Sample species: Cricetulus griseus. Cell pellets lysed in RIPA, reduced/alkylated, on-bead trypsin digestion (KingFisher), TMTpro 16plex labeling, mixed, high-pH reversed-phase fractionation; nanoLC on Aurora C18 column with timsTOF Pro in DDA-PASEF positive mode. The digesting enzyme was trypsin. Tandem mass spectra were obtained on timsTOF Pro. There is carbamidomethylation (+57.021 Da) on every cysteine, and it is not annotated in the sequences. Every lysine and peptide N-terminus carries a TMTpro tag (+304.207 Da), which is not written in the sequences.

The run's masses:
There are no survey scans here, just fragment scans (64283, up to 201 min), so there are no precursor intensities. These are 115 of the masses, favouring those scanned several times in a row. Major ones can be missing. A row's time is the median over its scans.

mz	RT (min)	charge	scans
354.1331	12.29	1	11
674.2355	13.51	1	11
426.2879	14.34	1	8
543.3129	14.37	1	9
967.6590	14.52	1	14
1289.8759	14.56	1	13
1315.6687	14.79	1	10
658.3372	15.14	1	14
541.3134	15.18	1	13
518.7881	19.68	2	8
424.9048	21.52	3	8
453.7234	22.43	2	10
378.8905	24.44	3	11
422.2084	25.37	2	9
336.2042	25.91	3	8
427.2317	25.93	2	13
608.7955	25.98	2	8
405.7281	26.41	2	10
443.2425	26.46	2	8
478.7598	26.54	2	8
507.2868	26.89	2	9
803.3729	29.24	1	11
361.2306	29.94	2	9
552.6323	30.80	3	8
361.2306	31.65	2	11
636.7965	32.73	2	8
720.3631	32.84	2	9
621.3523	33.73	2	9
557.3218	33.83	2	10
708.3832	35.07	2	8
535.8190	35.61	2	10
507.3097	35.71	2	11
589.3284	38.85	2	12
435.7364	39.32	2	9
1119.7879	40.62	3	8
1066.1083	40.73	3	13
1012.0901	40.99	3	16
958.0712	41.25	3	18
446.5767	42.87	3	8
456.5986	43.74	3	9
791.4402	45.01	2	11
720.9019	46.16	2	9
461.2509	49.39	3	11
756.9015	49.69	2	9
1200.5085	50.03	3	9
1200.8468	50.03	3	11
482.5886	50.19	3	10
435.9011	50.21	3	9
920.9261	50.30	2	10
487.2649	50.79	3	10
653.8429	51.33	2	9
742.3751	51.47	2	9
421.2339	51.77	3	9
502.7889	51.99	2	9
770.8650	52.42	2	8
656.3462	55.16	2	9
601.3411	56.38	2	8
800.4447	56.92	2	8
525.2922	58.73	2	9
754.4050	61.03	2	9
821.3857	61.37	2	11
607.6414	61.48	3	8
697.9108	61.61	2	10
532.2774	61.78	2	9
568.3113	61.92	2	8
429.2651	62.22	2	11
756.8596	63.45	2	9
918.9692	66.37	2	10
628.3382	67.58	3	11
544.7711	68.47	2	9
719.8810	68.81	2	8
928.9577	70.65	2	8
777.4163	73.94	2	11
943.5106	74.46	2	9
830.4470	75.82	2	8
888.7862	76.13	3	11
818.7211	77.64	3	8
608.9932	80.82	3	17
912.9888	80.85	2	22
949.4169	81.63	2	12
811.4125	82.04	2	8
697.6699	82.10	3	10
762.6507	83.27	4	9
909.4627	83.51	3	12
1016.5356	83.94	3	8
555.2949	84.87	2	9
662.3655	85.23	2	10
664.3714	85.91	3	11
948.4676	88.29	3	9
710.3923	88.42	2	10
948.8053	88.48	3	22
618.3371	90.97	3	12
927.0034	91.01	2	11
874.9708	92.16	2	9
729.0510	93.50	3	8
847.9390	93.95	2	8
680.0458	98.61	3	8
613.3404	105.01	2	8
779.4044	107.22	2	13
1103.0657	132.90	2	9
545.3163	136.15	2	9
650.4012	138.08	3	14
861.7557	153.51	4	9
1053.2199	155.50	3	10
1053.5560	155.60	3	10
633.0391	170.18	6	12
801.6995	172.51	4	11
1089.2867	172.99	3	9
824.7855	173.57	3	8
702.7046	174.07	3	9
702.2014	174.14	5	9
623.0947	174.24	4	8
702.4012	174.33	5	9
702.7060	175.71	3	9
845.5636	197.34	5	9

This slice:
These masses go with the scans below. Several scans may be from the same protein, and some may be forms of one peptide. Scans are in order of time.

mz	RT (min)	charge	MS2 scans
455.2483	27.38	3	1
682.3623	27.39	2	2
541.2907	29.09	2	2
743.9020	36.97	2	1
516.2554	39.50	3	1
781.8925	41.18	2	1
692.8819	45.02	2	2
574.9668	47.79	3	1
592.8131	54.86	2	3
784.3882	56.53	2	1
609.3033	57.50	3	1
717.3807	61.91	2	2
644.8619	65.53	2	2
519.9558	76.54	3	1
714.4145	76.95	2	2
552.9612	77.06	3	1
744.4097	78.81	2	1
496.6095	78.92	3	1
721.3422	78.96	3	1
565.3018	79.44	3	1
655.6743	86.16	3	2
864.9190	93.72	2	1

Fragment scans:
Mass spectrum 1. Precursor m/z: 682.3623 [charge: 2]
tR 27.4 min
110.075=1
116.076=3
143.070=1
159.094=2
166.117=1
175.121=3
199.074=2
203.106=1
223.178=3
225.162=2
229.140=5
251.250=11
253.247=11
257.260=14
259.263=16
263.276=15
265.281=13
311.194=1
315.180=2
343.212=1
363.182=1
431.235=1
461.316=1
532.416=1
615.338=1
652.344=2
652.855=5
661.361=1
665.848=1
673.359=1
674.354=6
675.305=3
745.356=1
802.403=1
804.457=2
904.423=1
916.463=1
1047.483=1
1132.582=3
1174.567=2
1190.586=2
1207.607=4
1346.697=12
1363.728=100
Annotation:
* 175.121 = y1+
* 431.235 = y4+
* 461.316 = b1+
* 673.359 = prec-H2O++
* 675.305 = y6+
* 804.457 = b4+
* 916.463 = b5-NH3+
* 1132.582 = b7+
* 1363.728 = prec+
Putative peptide: RVEDEAQGR 90%
Source protein: WD repeat-containing protein 81 (Wdr81, A0A9J7GD94)

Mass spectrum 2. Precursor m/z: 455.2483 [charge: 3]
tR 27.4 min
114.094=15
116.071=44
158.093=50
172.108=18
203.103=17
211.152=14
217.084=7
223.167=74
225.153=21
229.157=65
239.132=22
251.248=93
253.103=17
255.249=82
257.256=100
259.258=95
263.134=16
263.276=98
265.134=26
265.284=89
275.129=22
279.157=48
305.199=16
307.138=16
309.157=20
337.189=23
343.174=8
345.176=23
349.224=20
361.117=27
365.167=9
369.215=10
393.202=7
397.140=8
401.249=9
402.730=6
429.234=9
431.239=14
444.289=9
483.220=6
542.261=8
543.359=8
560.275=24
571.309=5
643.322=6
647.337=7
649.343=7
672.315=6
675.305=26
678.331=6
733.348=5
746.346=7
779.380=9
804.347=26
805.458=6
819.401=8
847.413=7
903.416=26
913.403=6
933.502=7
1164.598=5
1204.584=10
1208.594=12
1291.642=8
Annotation:
* 158.093 = y1-NH3+
* 343.174 = y3-NH3+
* 402.730 = b4++
* 431.239 = y4+
* 543.359 = b2-NH3+
* 560.275 = y5+
* 675.305 = y6+
* 804.347 = y7+
* 903.416 = y8+
* 933.502 = b5+
Putative peptide: RVEDEAQGR 90%
Source protein: WD repeat-containing protein 81 (Wdr81, A0A9J7GD94)

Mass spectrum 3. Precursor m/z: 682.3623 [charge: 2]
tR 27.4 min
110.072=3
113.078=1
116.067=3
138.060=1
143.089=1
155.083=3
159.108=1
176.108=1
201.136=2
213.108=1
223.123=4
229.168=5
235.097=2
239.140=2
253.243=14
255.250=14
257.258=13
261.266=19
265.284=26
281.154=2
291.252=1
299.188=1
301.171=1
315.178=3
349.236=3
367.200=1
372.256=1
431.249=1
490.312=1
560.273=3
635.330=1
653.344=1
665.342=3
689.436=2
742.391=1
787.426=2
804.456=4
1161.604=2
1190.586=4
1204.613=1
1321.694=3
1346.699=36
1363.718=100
Annotation:
* 560.273 = y5+
* 689.436 = b3+
* 787.426 = b4-NH3+
* 804.456 = b4+
* 1363.718 = prec+
Putative peptide: RVEDEAQGR 85%
Source protein: WD repeat-containing protein 81 (Wdr81, A0A9J7GD94)

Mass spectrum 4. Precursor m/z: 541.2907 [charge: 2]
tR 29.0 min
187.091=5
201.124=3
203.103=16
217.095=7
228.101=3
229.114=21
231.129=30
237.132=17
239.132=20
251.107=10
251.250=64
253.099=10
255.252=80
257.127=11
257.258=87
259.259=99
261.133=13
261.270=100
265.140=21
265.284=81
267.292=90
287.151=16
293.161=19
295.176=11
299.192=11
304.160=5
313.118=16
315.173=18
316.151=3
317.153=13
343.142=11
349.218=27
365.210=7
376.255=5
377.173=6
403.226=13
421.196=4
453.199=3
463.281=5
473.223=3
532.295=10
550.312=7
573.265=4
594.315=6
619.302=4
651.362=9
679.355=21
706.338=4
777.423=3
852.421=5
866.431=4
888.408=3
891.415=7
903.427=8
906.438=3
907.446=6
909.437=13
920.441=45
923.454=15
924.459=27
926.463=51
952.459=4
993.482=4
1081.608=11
Annotation:
* 304.160 = y2+
* 403.226 = y3+
* 463.281 = b2+
* 550.312 = b3+
* 619.302 = y5+
* 651.362 = a4+
* 679.355 = b4+
* 706.338 = y6+
Putative peptide: ASSEVER 90%
Source protein: Oxysterol-binding protein (A0A8C2QMY1)

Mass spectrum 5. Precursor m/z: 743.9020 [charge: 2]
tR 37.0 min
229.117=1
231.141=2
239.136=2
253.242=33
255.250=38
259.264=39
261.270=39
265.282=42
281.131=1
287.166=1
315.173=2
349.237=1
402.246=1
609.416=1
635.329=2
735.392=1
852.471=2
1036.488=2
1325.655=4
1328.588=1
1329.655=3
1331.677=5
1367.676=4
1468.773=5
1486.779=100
Annotation:
* 635.329 = b3+
* 735.392 = prec-NH3++
* 852.471 = y5+
* 1036.488 = b7+
Putative peptide: TNDSEGQK 90%
Source protein: Nucleolar GTP-binding protein 2 (Gnl2, G3HE17)

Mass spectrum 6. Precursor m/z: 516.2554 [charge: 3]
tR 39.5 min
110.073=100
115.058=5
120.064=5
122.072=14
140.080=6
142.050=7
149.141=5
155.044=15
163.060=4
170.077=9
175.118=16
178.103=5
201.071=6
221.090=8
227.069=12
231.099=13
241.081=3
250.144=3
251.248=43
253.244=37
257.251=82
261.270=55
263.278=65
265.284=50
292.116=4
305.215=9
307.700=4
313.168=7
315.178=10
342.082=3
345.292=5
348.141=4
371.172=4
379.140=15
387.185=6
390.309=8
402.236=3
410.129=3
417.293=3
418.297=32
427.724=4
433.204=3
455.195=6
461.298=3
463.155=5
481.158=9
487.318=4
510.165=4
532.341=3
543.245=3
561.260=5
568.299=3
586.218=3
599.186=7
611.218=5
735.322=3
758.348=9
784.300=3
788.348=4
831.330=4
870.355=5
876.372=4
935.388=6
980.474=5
Annotation:
* 110.073 = imm H
* 175.118 = y1+
* 305.215 = cleaved tag
* 418.297 = b1+
* 433.204 = y3+
* 543.245 = y4-H2O+
* 561.260 = y4+
* 935.388 = y7+
Putative peptide: LHGNMEQEER 95%
Source protein: ATP-dependent RNA helicase (Ddx31, A0A9J7GCV1)

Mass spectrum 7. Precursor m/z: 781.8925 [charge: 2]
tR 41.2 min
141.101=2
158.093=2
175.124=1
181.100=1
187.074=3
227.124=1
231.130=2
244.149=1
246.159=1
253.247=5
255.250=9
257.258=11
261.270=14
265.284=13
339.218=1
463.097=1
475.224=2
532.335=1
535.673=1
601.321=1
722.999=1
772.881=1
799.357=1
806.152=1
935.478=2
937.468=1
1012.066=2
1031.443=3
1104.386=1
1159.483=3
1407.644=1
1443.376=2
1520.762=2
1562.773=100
Annotation:
* 158.093 = y1-NH3+
* 246.159 = y2+
* 475.224 = y5+
* 532.335 = b2+
* 772.881 = prec-H2O++
* 1031.443 = y11+
* 1159.483 = y12+
* 1562.773 = prec+
Putative peptide: VQPASGEN[Deamidated]GGDAR 45%
Source protein: Oxysterol-binding protein (A0A8C2QMY1), if the peptide is right

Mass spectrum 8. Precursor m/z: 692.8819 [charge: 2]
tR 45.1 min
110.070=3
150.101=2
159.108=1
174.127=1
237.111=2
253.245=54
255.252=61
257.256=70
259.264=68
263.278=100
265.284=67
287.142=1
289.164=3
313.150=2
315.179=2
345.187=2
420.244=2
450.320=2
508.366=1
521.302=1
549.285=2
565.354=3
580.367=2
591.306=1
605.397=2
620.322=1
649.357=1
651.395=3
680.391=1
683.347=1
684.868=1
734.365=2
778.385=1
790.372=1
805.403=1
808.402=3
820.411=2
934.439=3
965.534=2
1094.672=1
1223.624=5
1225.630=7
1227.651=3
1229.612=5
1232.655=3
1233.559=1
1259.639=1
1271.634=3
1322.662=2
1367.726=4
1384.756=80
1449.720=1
Annotation:
* 420.244 = b1+
* 549.285 = b2+
* 580.367 = y2+
* 620.322 = b3+
* 651.395 = y3+
* 734.365 = b4+
* 805.403 = b5+
* 934.439 = b6+
* 965.534 = y6+
* 1384.756 = prec+
Putative peptide: DEANAEK 70%
Source protein: Oxysterol-binding protein (A0A8C2QMY1), if the peptide is right

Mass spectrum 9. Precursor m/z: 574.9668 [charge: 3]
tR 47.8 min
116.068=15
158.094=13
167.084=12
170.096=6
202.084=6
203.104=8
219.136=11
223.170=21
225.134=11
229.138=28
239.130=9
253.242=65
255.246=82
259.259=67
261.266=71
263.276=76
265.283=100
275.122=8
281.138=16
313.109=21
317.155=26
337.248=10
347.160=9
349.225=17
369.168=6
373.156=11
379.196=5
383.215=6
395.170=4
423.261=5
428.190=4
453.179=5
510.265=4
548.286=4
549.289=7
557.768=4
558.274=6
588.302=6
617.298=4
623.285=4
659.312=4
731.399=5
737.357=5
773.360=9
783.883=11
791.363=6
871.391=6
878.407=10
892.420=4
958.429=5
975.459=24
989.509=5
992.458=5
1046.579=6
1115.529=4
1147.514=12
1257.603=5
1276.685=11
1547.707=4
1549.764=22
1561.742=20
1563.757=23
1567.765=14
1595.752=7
Annotation:
* 158.094 = y1-NH3+
* 548.286 = y4+
* 557.768 = y9-NH3++
* 588.302 = b8++
* 659.312 = y11++
* 731.399 = b4-NH3+
* 773.360 = y6-H2O+
* 791.363 = y6+
* 878.407 = y7+
* 958.429 = y8-NH3+
* 975.459 = y8+
Putative peptide: TGERPSNEEIMR 75%
Source protein: Mitochondrial proton/calcium exchanger protein (Letm1, A0A9J7EYX3), if the peptide is right

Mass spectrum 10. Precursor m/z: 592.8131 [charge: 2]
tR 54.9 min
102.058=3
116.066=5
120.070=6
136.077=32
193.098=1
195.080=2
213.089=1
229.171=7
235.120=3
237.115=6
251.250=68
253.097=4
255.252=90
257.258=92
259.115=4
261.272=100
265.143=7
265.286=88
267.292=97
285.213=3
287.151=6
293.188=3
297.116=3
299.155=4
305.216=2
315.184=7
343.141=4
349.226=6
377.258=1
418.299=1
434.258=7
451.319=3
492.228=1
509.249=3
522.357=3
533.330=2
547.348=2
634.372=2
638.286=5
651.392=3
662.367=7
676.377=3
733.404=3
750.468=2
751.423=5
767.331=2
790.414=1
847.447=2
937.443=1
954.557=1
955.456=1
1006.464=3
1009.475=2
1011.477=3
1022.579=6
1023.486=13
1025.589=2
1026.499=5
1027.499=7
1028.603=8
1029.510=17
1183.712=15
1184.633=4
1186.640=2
Annotation:
* 136.077 = imm Y
* 305.216 = cleaved tag
* 418.299 = b1+
* 492.228 = y4-NH3+
* 509.249 = y4+
* 547.348 = b2+
* 638.286 = y5+
* 676.377 = b3+
* 767.331 = y6+
* 790.414 = b4+
* 847.447 = b5+
Putative peptide: LEENGYR 90%
Source protein: Oxysterol-binding protein (A0A8C2QMY1)

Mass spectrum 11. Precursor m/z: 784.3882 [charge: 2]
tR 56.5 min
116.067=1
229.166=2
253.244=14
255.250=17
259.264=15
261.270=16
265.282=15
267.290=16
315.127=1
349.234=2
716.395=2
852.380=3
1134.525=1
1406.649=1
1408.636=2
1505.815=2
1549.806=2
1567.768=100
Annotation:
* 716.395 = y6+
* 852.380 = b5+
* 1134.525 = y10+
* 1567.768 = prec+
Putative peptide: EGSCNPETLTR 60%
Source protein: WD repeat-containing protein 81 (Wdr81, A0A9J7GD94), if the peptide is right

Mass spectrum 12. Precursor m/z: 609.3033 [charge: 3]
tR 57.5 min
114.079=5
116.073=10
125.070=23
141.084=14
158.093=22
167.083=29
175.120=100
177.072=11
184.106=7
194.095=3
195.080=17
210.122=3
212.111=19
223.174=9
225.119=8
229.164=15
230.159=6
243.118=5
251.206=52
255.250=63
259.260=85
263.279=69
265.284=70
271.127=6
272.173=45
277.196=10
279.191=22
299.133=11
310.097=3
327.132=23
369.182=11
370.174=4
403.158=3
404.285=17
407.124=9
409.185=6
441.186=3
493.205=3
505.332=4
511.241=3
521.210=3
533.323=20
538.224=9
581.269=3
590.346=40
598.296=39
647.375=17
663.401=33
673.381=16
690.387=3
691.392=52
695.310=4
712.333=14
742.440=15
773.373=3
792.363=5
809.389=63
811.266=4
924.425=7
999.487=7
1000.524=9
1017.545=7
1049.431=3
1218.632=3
Annotation:
* 158.093 = y1-NH3+
* 175.120 = y1+
* 272.173 = y2+
* 327.132 = internal PND
* 369.182 = y3-H2O+
* 370.174 = y3-NH3+
* 404.285 = b1+
* 505.332 = a2+
* 533.323 = b2+
* 538.224 = internal PNDPN
* 581.269 = y5-NH3+
* 590.346 = b3+
* 598.296 = y5+
* 663.401 = a4+
* 673.381 = b4-H2O+
* 691.392 = b4+
* 695.310 = y6-NH3+
* 712.333 = y6+
* 792.363 = y7-NH3+
* 809.389 = y7+
* 924.425 = y8+
* 999.487 = b7-H2O+
Putative peptide: VEGTPNDPNPNDPR 99%
Source protein: Mannose-1-phosphate guanylyltransferase regulatory subunit alpha (Gmppa, G3I624)

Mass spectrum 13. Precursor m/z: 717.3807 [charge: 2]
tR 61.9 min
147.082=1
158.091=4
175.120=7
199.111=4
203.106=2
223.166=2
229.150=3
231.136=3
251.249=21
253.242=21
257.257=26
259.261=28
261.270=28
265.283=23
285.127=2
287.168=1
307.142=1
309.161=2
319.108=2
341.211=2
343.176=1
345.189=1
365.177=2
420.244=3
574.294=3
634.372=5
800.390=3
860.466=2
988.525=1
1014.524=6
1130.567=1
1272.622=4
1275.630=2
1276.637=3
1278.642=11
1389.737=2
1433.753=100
Annotation:
* 158.091 = y1-NH3+
* 175.120 = y1+
* 420.244 = b1+
* 574.294 = y5+
* 634.372 = b3+
* 800.390 = y7+
* 860.466 = b5+
* 988.525 = b6+
* 1014.524 = y9+
* 1433.753 = prec+
Putative peptide: DLTPEQAAER 90%
Source protein: Galactose-1-phosphate uridylyltransferase (Galt, A0A9J7FJK0)

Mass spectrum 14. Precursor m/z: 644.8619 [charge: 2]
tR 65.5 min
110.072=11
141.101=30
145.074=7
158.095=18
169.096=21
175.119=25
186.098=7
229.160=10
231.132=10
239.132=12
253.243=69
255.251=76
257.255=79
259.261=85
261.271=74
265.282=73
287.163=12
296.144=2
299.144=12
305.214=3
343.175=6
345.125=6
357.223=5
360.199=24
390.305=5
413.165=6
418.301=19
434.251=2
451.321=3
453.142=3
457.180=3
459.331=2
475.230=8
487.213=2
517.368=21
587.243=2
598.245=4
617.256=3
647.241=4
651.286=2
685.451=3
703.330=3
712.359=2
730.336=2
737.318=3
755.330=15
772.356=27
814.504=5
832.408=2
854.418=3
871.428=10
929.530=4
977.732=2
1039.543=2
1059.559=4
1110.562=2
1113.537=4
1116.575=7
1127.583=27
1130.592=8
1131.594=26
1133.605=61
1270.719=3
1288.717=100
Annotation:
* 158.095 = y1-NH3+
* 175.119 = y1+
* 305.214 = cleaved tag
* 343.175 = y3-NH3+
* 360.199 = y3+
* 390.305 = a1+
* 418.301 = b1+
* 475.230 = y4+
* 517.368 = b2+
* 587.243 = y5-NH3+
* 685.451 = b4+
* 755.330 = y7-NH3+
* 772.356 = y7+
* 814.504 = b5+
* 871.428 = y8+
* 929.530 = b6+
* 1288.717 = prec+
Putative peptide: LVPAEDGQR 99%
Source protein: Ras-related protein Rab-3 (LOC100755455, A0A9J7FSM1)

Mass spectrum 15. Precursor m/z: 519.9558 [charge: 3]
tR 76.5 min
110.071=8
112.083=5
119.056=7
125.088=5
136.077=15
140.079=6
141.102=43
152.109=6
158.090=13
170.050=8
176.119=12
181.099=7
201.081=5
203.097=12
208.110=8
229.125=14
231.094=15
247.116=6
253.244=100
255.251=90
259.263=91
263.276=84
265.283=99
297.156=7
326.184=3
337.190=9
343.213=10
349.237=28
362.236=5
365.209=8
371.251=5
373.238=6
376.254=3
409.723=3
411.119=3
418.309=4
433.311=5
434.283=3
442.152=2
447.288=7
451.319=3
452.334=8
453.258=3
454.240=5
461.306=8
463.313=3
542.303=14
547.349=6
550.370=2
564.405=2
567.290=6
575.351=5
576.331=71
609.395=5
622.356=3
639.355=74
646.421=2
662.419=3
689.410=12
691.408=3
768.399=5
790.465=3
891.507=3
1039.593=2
Annotation:
* 158.090 = y1-NH3+
* 229.125 = y2-NH3+
* 297.156 = internal PAQ
* 326.184 = y3-NH3+
* 343.213 = y3+
* 362.236 = b1+
* 433.311 = a2+
* 453.258 = y4-H2O+
* 454.240 = y4-NH3+
* 461.306 = b2+
* 542.303 = y5+
* 576.331 = b3+
* 639.355 = y6+
* 689.410 = b4+
* 768.399 = y7+
* 790.465 = b5+
Putative peptide: GVDLTEPAQPAR 99%
Source protein: small monomeric GTPase (Rab5a, G3H8L7)

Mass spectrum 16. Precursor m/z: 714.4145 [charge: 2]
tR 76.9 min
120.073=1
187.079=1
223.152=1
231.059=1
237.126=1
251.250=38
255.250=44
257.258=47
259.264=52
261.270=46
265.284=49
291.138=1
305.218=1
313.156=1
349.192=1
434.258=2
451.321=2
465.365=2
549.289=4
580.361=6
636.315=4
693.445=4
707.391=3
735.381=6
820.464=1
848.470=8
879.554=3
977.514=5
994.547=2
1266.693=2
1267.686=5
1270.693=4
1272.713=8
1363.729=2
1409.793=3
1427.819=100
Annotation:
* 434.258 = b1+
* 451.321 = y1+
* 549.289 = b2+
* 580.361 = y2+
* 636.315 = b3+
* 693.445 = y3+
* 707.391 = a4+
* 735.381 = b4+
* 848.470 = b5+
* 879.554 = y5+
* 977.514 = b6+
* 1427.819 = prec+
Putative peptide: EDSVIEK 75%
Source protein: Mitochondrial proton/calcium exchanger protein (Letm1, A0A9J7EYX3), if the peptide is right

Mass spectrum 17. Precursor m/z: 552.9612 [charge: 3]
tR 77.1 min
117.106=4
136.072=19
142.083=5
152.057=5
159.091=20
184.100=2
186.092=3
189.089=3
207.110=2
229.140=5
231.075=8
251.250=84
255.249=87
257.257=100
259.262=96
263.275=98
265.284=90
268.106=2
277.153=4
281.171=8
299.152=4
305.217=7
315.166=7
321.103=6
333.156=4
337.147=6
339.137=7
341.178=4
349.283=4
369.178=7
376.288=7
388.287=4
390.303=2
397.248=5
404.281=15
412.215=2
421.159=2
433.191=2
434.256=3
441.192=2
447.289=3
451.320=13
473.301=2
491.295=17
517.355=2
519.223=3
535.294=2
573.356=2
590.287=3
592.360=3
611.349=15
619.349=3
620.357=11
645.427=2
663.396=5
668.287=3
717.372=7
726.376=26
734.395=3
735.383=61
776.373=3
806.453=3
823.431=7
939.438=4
Annotation:
* 376.288 = a1+
* 404.281 = b1+
* 412.215 = y4++
* 451.320 = y1+
* 473.301 = b2-H2O+
* 592.360 = a3+
* 611.349 = y2+
* 620.357 = b3+
* 717.372 = b4-H2O+
* 726.376 = y3+
* 735.383 = b4+
* 823.431 = y4+
Putative peptide: VSEDVPDCK 99%
Source protein: Integrator complex subunit 9 (A0A8C2QPJ0)

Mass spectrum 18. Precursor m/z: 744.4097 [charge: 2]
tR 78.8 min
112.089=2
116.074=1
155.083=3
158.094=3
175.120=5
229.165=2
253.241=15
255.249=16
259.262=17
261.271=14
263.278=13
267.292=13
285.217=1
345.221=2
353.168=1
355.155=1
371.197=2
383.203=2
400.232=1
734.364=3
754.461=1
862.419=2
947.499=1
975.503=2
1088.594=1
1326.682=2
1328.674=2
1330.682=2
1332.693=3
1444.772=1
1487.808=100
Annotation:
* 158.094 = y1-NH3+
* 175.120 = y1+
* 383.203 = y4-NH3+
* 400.232 = y4+
* 734.364 = b5+
* 754.461 = y8+
* 862.419 = b7+
* 975.503 = b8+
* 1088.594 = b9+
Putative peptide: EGGGEAGLLPGAR 90%
Source protein: Induced myeloid leukemia cell differentiation protein Mcl-1 homolog (Mcl1, A0A8C2MG79)

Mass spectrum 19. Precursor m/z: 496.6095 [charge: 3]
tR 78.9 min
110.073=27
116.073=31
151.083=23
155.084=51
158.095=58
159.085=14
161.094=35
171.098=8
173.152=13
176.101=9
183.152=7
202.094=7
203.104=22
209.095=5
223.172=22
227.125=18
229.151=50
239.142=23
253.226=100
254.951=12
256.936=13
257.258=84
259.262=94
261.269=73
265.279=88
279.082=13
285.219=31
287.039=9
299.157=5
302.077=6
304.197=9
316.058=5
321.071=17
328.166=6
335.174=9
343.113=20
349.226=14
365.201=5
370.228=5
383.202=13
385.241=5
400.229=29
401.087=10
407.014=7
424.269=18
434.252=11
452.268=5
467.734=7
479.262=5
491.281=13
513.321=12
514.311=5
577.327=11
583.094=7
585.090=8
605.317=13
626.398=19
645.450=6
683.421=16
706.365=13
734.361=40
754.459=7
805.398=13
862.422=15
Same neutral mass as scan 18, in a different charge state and at about the same time. Shared peaks include that scan's b5+, b7+, y4+ and y8+.
Annotation:
* 158.095 = y1-NH3+
* 383.202 = y4-NH3+
* 400.229 = y4+
* 434.252 = b1+
* 491.281 = b2+
* 513.321 = y5+
* 577.327 = a4+
* 605.317 = b4+
* 626.398 = y6+
* 683.421 = y7+
* 706.365 = a5+
* 734.361 = b5+
* 754.459 = y8+
* 805.398 = b6+
* 862.422 = b7+
Putative peptide: EGGGEAGLLPGAR 99%
Source protein: Induced myeloid leukemia cell differentiation protein Mcl-1 homolog (Mcl1, A0A8C2MG79)

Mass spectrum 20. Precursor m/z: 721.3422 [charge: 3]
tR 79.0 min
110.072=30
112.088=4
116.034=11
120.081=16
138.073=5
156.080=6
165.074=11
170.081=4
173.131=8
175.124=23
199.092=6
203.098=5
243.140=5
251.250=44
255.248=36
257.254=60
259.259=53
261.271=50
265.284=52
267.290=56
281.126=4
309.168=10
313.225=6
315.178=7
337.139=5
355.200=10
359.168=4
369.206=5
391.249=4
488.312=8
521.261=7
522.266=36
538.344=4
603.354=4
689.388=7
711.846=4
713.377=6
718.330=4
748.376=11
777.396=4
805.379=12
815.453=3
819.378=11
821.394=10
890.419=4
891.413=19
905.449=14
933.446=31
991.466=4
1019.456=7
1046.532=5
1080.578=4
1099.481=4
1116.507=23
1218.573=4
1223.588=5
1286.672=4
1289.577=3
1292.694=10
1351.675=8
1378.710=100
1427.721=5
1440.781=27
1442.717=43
Annotation:
* 110.072 = imm H
* 112.088 = imm R-NH3
* 120.081 = imm F
* 369.206 = y3+
* 522.266 = b2+
* 718.330 = y6+
* 748.376 = b4+
* 777.396 = a5+
* 805.379 = b5+
* 819.378 = y7+
* 890.419 = y8+
* 905.449 = a6+
* 933.446 = b6+
* 1019.456 = y9+
* 1046.532 = b7+
* 1099.481 = y10-NH3+
* 1116.507 = y10+
Putative peptide: GCPEGQLPEATFSDGHR 99%
Source protein: WD repeat-containing protein 81 (Wdr81, A0A9J7GD94)

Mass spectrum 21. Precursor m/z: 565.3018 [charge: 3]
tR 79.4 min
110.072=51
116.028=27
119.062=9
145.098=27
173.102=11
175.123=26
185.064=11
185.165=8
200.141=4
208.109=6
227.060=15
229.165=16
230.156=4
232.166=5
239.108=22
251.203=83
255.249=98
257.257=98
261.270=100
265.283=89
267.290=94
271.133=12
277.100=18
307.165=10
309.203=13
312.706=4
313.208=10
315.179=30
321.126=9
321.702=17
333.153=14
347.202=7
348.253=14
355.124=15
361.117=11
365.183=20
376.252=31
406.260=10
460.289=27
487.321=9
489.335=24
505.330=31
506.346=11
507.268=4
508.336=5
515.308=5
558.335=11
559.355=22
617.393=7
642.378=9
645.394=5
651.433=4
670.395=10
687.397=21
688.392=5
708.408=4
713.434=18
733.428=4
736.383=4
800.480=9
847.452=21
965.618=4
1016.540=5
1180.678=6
Annotation:
* 347.202 = y3+
* 348.253 = a1+
* 376.252 = b1+
* 460.289 = y4+
* 489.335 = b2+
* 559.355 = y5+
* 617.393 = b3+
* 670.395 = y6-NH3+
* 847.452 = b5+
Putative peptide: AIQDDCQVITAR 90%
Source protein: Vacuolar protein sorting-associated protein 51 homolog (Vps51, A0A8C2QF95)

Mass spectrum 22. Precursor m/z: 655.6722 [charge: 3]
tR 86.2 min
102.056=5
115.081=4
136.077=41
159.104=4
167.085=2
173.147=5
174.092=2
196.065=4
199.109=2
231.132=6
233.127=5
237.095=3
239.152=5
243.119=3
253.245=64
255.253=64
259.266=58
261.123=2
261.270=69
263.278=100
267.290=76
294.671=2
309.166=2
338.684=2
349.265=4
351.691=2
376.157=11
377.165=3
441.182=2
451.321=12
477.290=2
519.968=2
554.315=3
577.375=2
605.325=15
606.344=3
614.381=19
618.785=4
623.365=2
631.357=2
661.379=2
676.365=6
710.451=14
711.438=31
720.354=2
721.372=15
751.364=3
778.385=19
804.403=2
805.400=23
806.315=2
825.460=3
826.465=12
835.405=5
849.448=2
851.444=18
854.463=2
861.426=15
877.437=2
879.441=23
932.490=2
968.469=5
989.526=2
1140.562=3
Annotation:
* 102.056 = imm E
* 136.077 = imm Y
* 451.321 = y1+
* 606.344 = b3+
* 614.381 = y2+
* 711.438 = y3+
* 721.372 = b4+
* 778.385 = b5+
* 826.465 = y4+
* 851.444 = a6+
* 861.426 = b6-H2O+
* 879.441 = b6+
* 989.526 = y5+
Putative peptide: ATEDGTPYDPYK 99%
Source protein: Oxysterol-binding protein (A0A8C2QMY1)

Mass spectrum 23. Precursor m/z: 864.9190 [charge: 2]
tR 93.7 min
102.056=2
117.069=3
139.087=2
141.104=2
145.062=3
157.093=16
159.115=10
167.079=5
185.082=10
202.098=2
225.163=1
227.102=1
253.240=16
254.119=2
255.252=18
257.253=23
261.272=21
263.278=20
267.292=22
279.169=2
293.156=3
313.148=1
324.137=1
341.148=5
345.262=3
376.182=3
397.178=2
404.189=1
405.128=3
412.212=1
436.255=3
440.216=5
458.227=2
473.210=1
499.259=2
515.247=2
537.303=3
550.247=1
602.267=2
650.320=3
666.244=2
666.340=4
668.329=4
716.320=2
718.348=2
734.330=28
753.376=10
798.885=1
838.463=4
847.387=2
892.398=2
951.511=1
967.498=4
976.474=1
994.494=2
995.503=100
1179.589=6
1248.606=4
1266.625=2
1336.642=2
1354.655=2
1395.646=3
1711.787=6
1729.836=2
Annotation:
* 102.056 = imm E
* 376.182 = y4+
* 436.255 = b1+
* 458.227 = internal PSSSV
* 515.247 = internal PSSSVG
* 537.303 = b2+
* 550.247 = y6+
* 666.340 = b3+
* 716.320 = y8-H2O+
* 734.330 = y8+
* 753.376 = b4+
* 995.503 = b6+
* 1179.589 = b8+
* 1248.606 = b9-H2O+
* 1266.625 = b9+
Putative peptide: MTESLEPSSSVGSN 99%
Source protein: Ras-related protein Rab-3 (LOC100755455, A0A9J7FSM1)

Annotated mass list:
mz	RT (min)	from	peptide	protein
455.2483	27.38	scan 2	RVEDEAQGR	Wdr81
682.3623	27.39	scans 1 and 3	RVEDEAQGR	Wdr81
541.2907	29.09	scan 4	ASSEVER	Oxysterol-binding protein (A0A8C2QMY1)
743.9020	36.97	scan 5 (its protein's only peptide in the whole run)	TNDSEGQK	Gnl2 (rests on one peptide)
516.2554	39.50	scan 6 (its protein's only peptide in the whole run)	LHGNMEQEER	Ddx31 (rests on one peptide)
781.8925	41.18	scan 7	VQPASGEN[Deamidated]GGDAR (only a guess)	Oxysterol-binding protein (A0A8C2QMY1), if the peptide is right
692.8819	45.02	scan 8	DEANAEK (uncertain)	Oxysterol-binding protein (A0A8C2QMY1), if the peptide is right
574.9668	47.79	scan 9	TGERPSNEEIMR (uncertain)	Letm1, if the peptide is right
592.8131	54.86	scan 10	LEENGYR	Oxysterol-binding protein (A0A8C2QMY1)
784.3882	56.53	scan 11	EGSCNPETLTR (uncertain)	Wdr81, if the peptide is right
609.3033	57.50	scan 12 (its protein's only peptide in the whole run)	VEGTPNDPNPNDPR	Gmppa (rests on one peptide)
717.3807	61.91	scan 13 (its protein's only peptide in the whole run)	DLTPEQAAER	Galt (rests on one peptide)
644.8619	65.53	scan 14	LVPAEDGQR	Ras-related protein Rab-3 (A0A9J7FSM1)
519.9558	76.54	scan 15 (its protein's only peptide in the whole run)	GVDLTEPAQPAR	Rab5a (rests on one peptide)
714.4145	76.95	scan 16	EDSVIEK (uncertain)	Letm1, if the peptide is right
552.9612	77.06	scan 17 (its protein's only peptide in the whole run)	VSEDVPDCK	Integrator complex subunit 9 (A0A8C2QPJ0) (rests on one peptide)
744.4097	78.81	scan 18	EGGGEAGLLPGAR	Mcl1
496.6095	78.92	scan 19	EGGGEAGLLPGAR	Mcl1
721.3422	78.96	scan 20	GCPEGQLPEATFSDGHR	Wdr81
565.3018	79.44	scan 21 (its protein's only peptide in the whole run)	AIQDDCQVITAR	Vps51 (rests on one peptide)
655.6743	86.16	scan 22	ATEDGTPYDPYK	Oxysterol-binding protein (A0A8C2QMY1)
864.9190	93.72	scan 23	MTESLEPSSSVGSN	Ras-related protein Rab-3 (A0A9J7FSM1)

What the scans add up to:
- Scans 1, 2, 3 and 20: 2 peptides of WD repeat-containing protein 81 (Wdr81, A0A9J7GD94). These scans cover residues 887-895 and 1443-1459 of its 1945 residues. Scan 11 may belong here too.
- Scans 4, 10 and 22: 3 peptides of Oxysterol-binding protein (A0A8C2QMY1). These scans cover residues 161-167, 506-512 and 755-766 of its 805 residues. Scans 7 and 8 may belong here too.
- Scans 14 and 23: 2 peptides of Ras-related protein Rab-3 (LOC100755455, A0A9J7FSM1). These scans cover residues 318-326 and 361-374 of its 393 residues.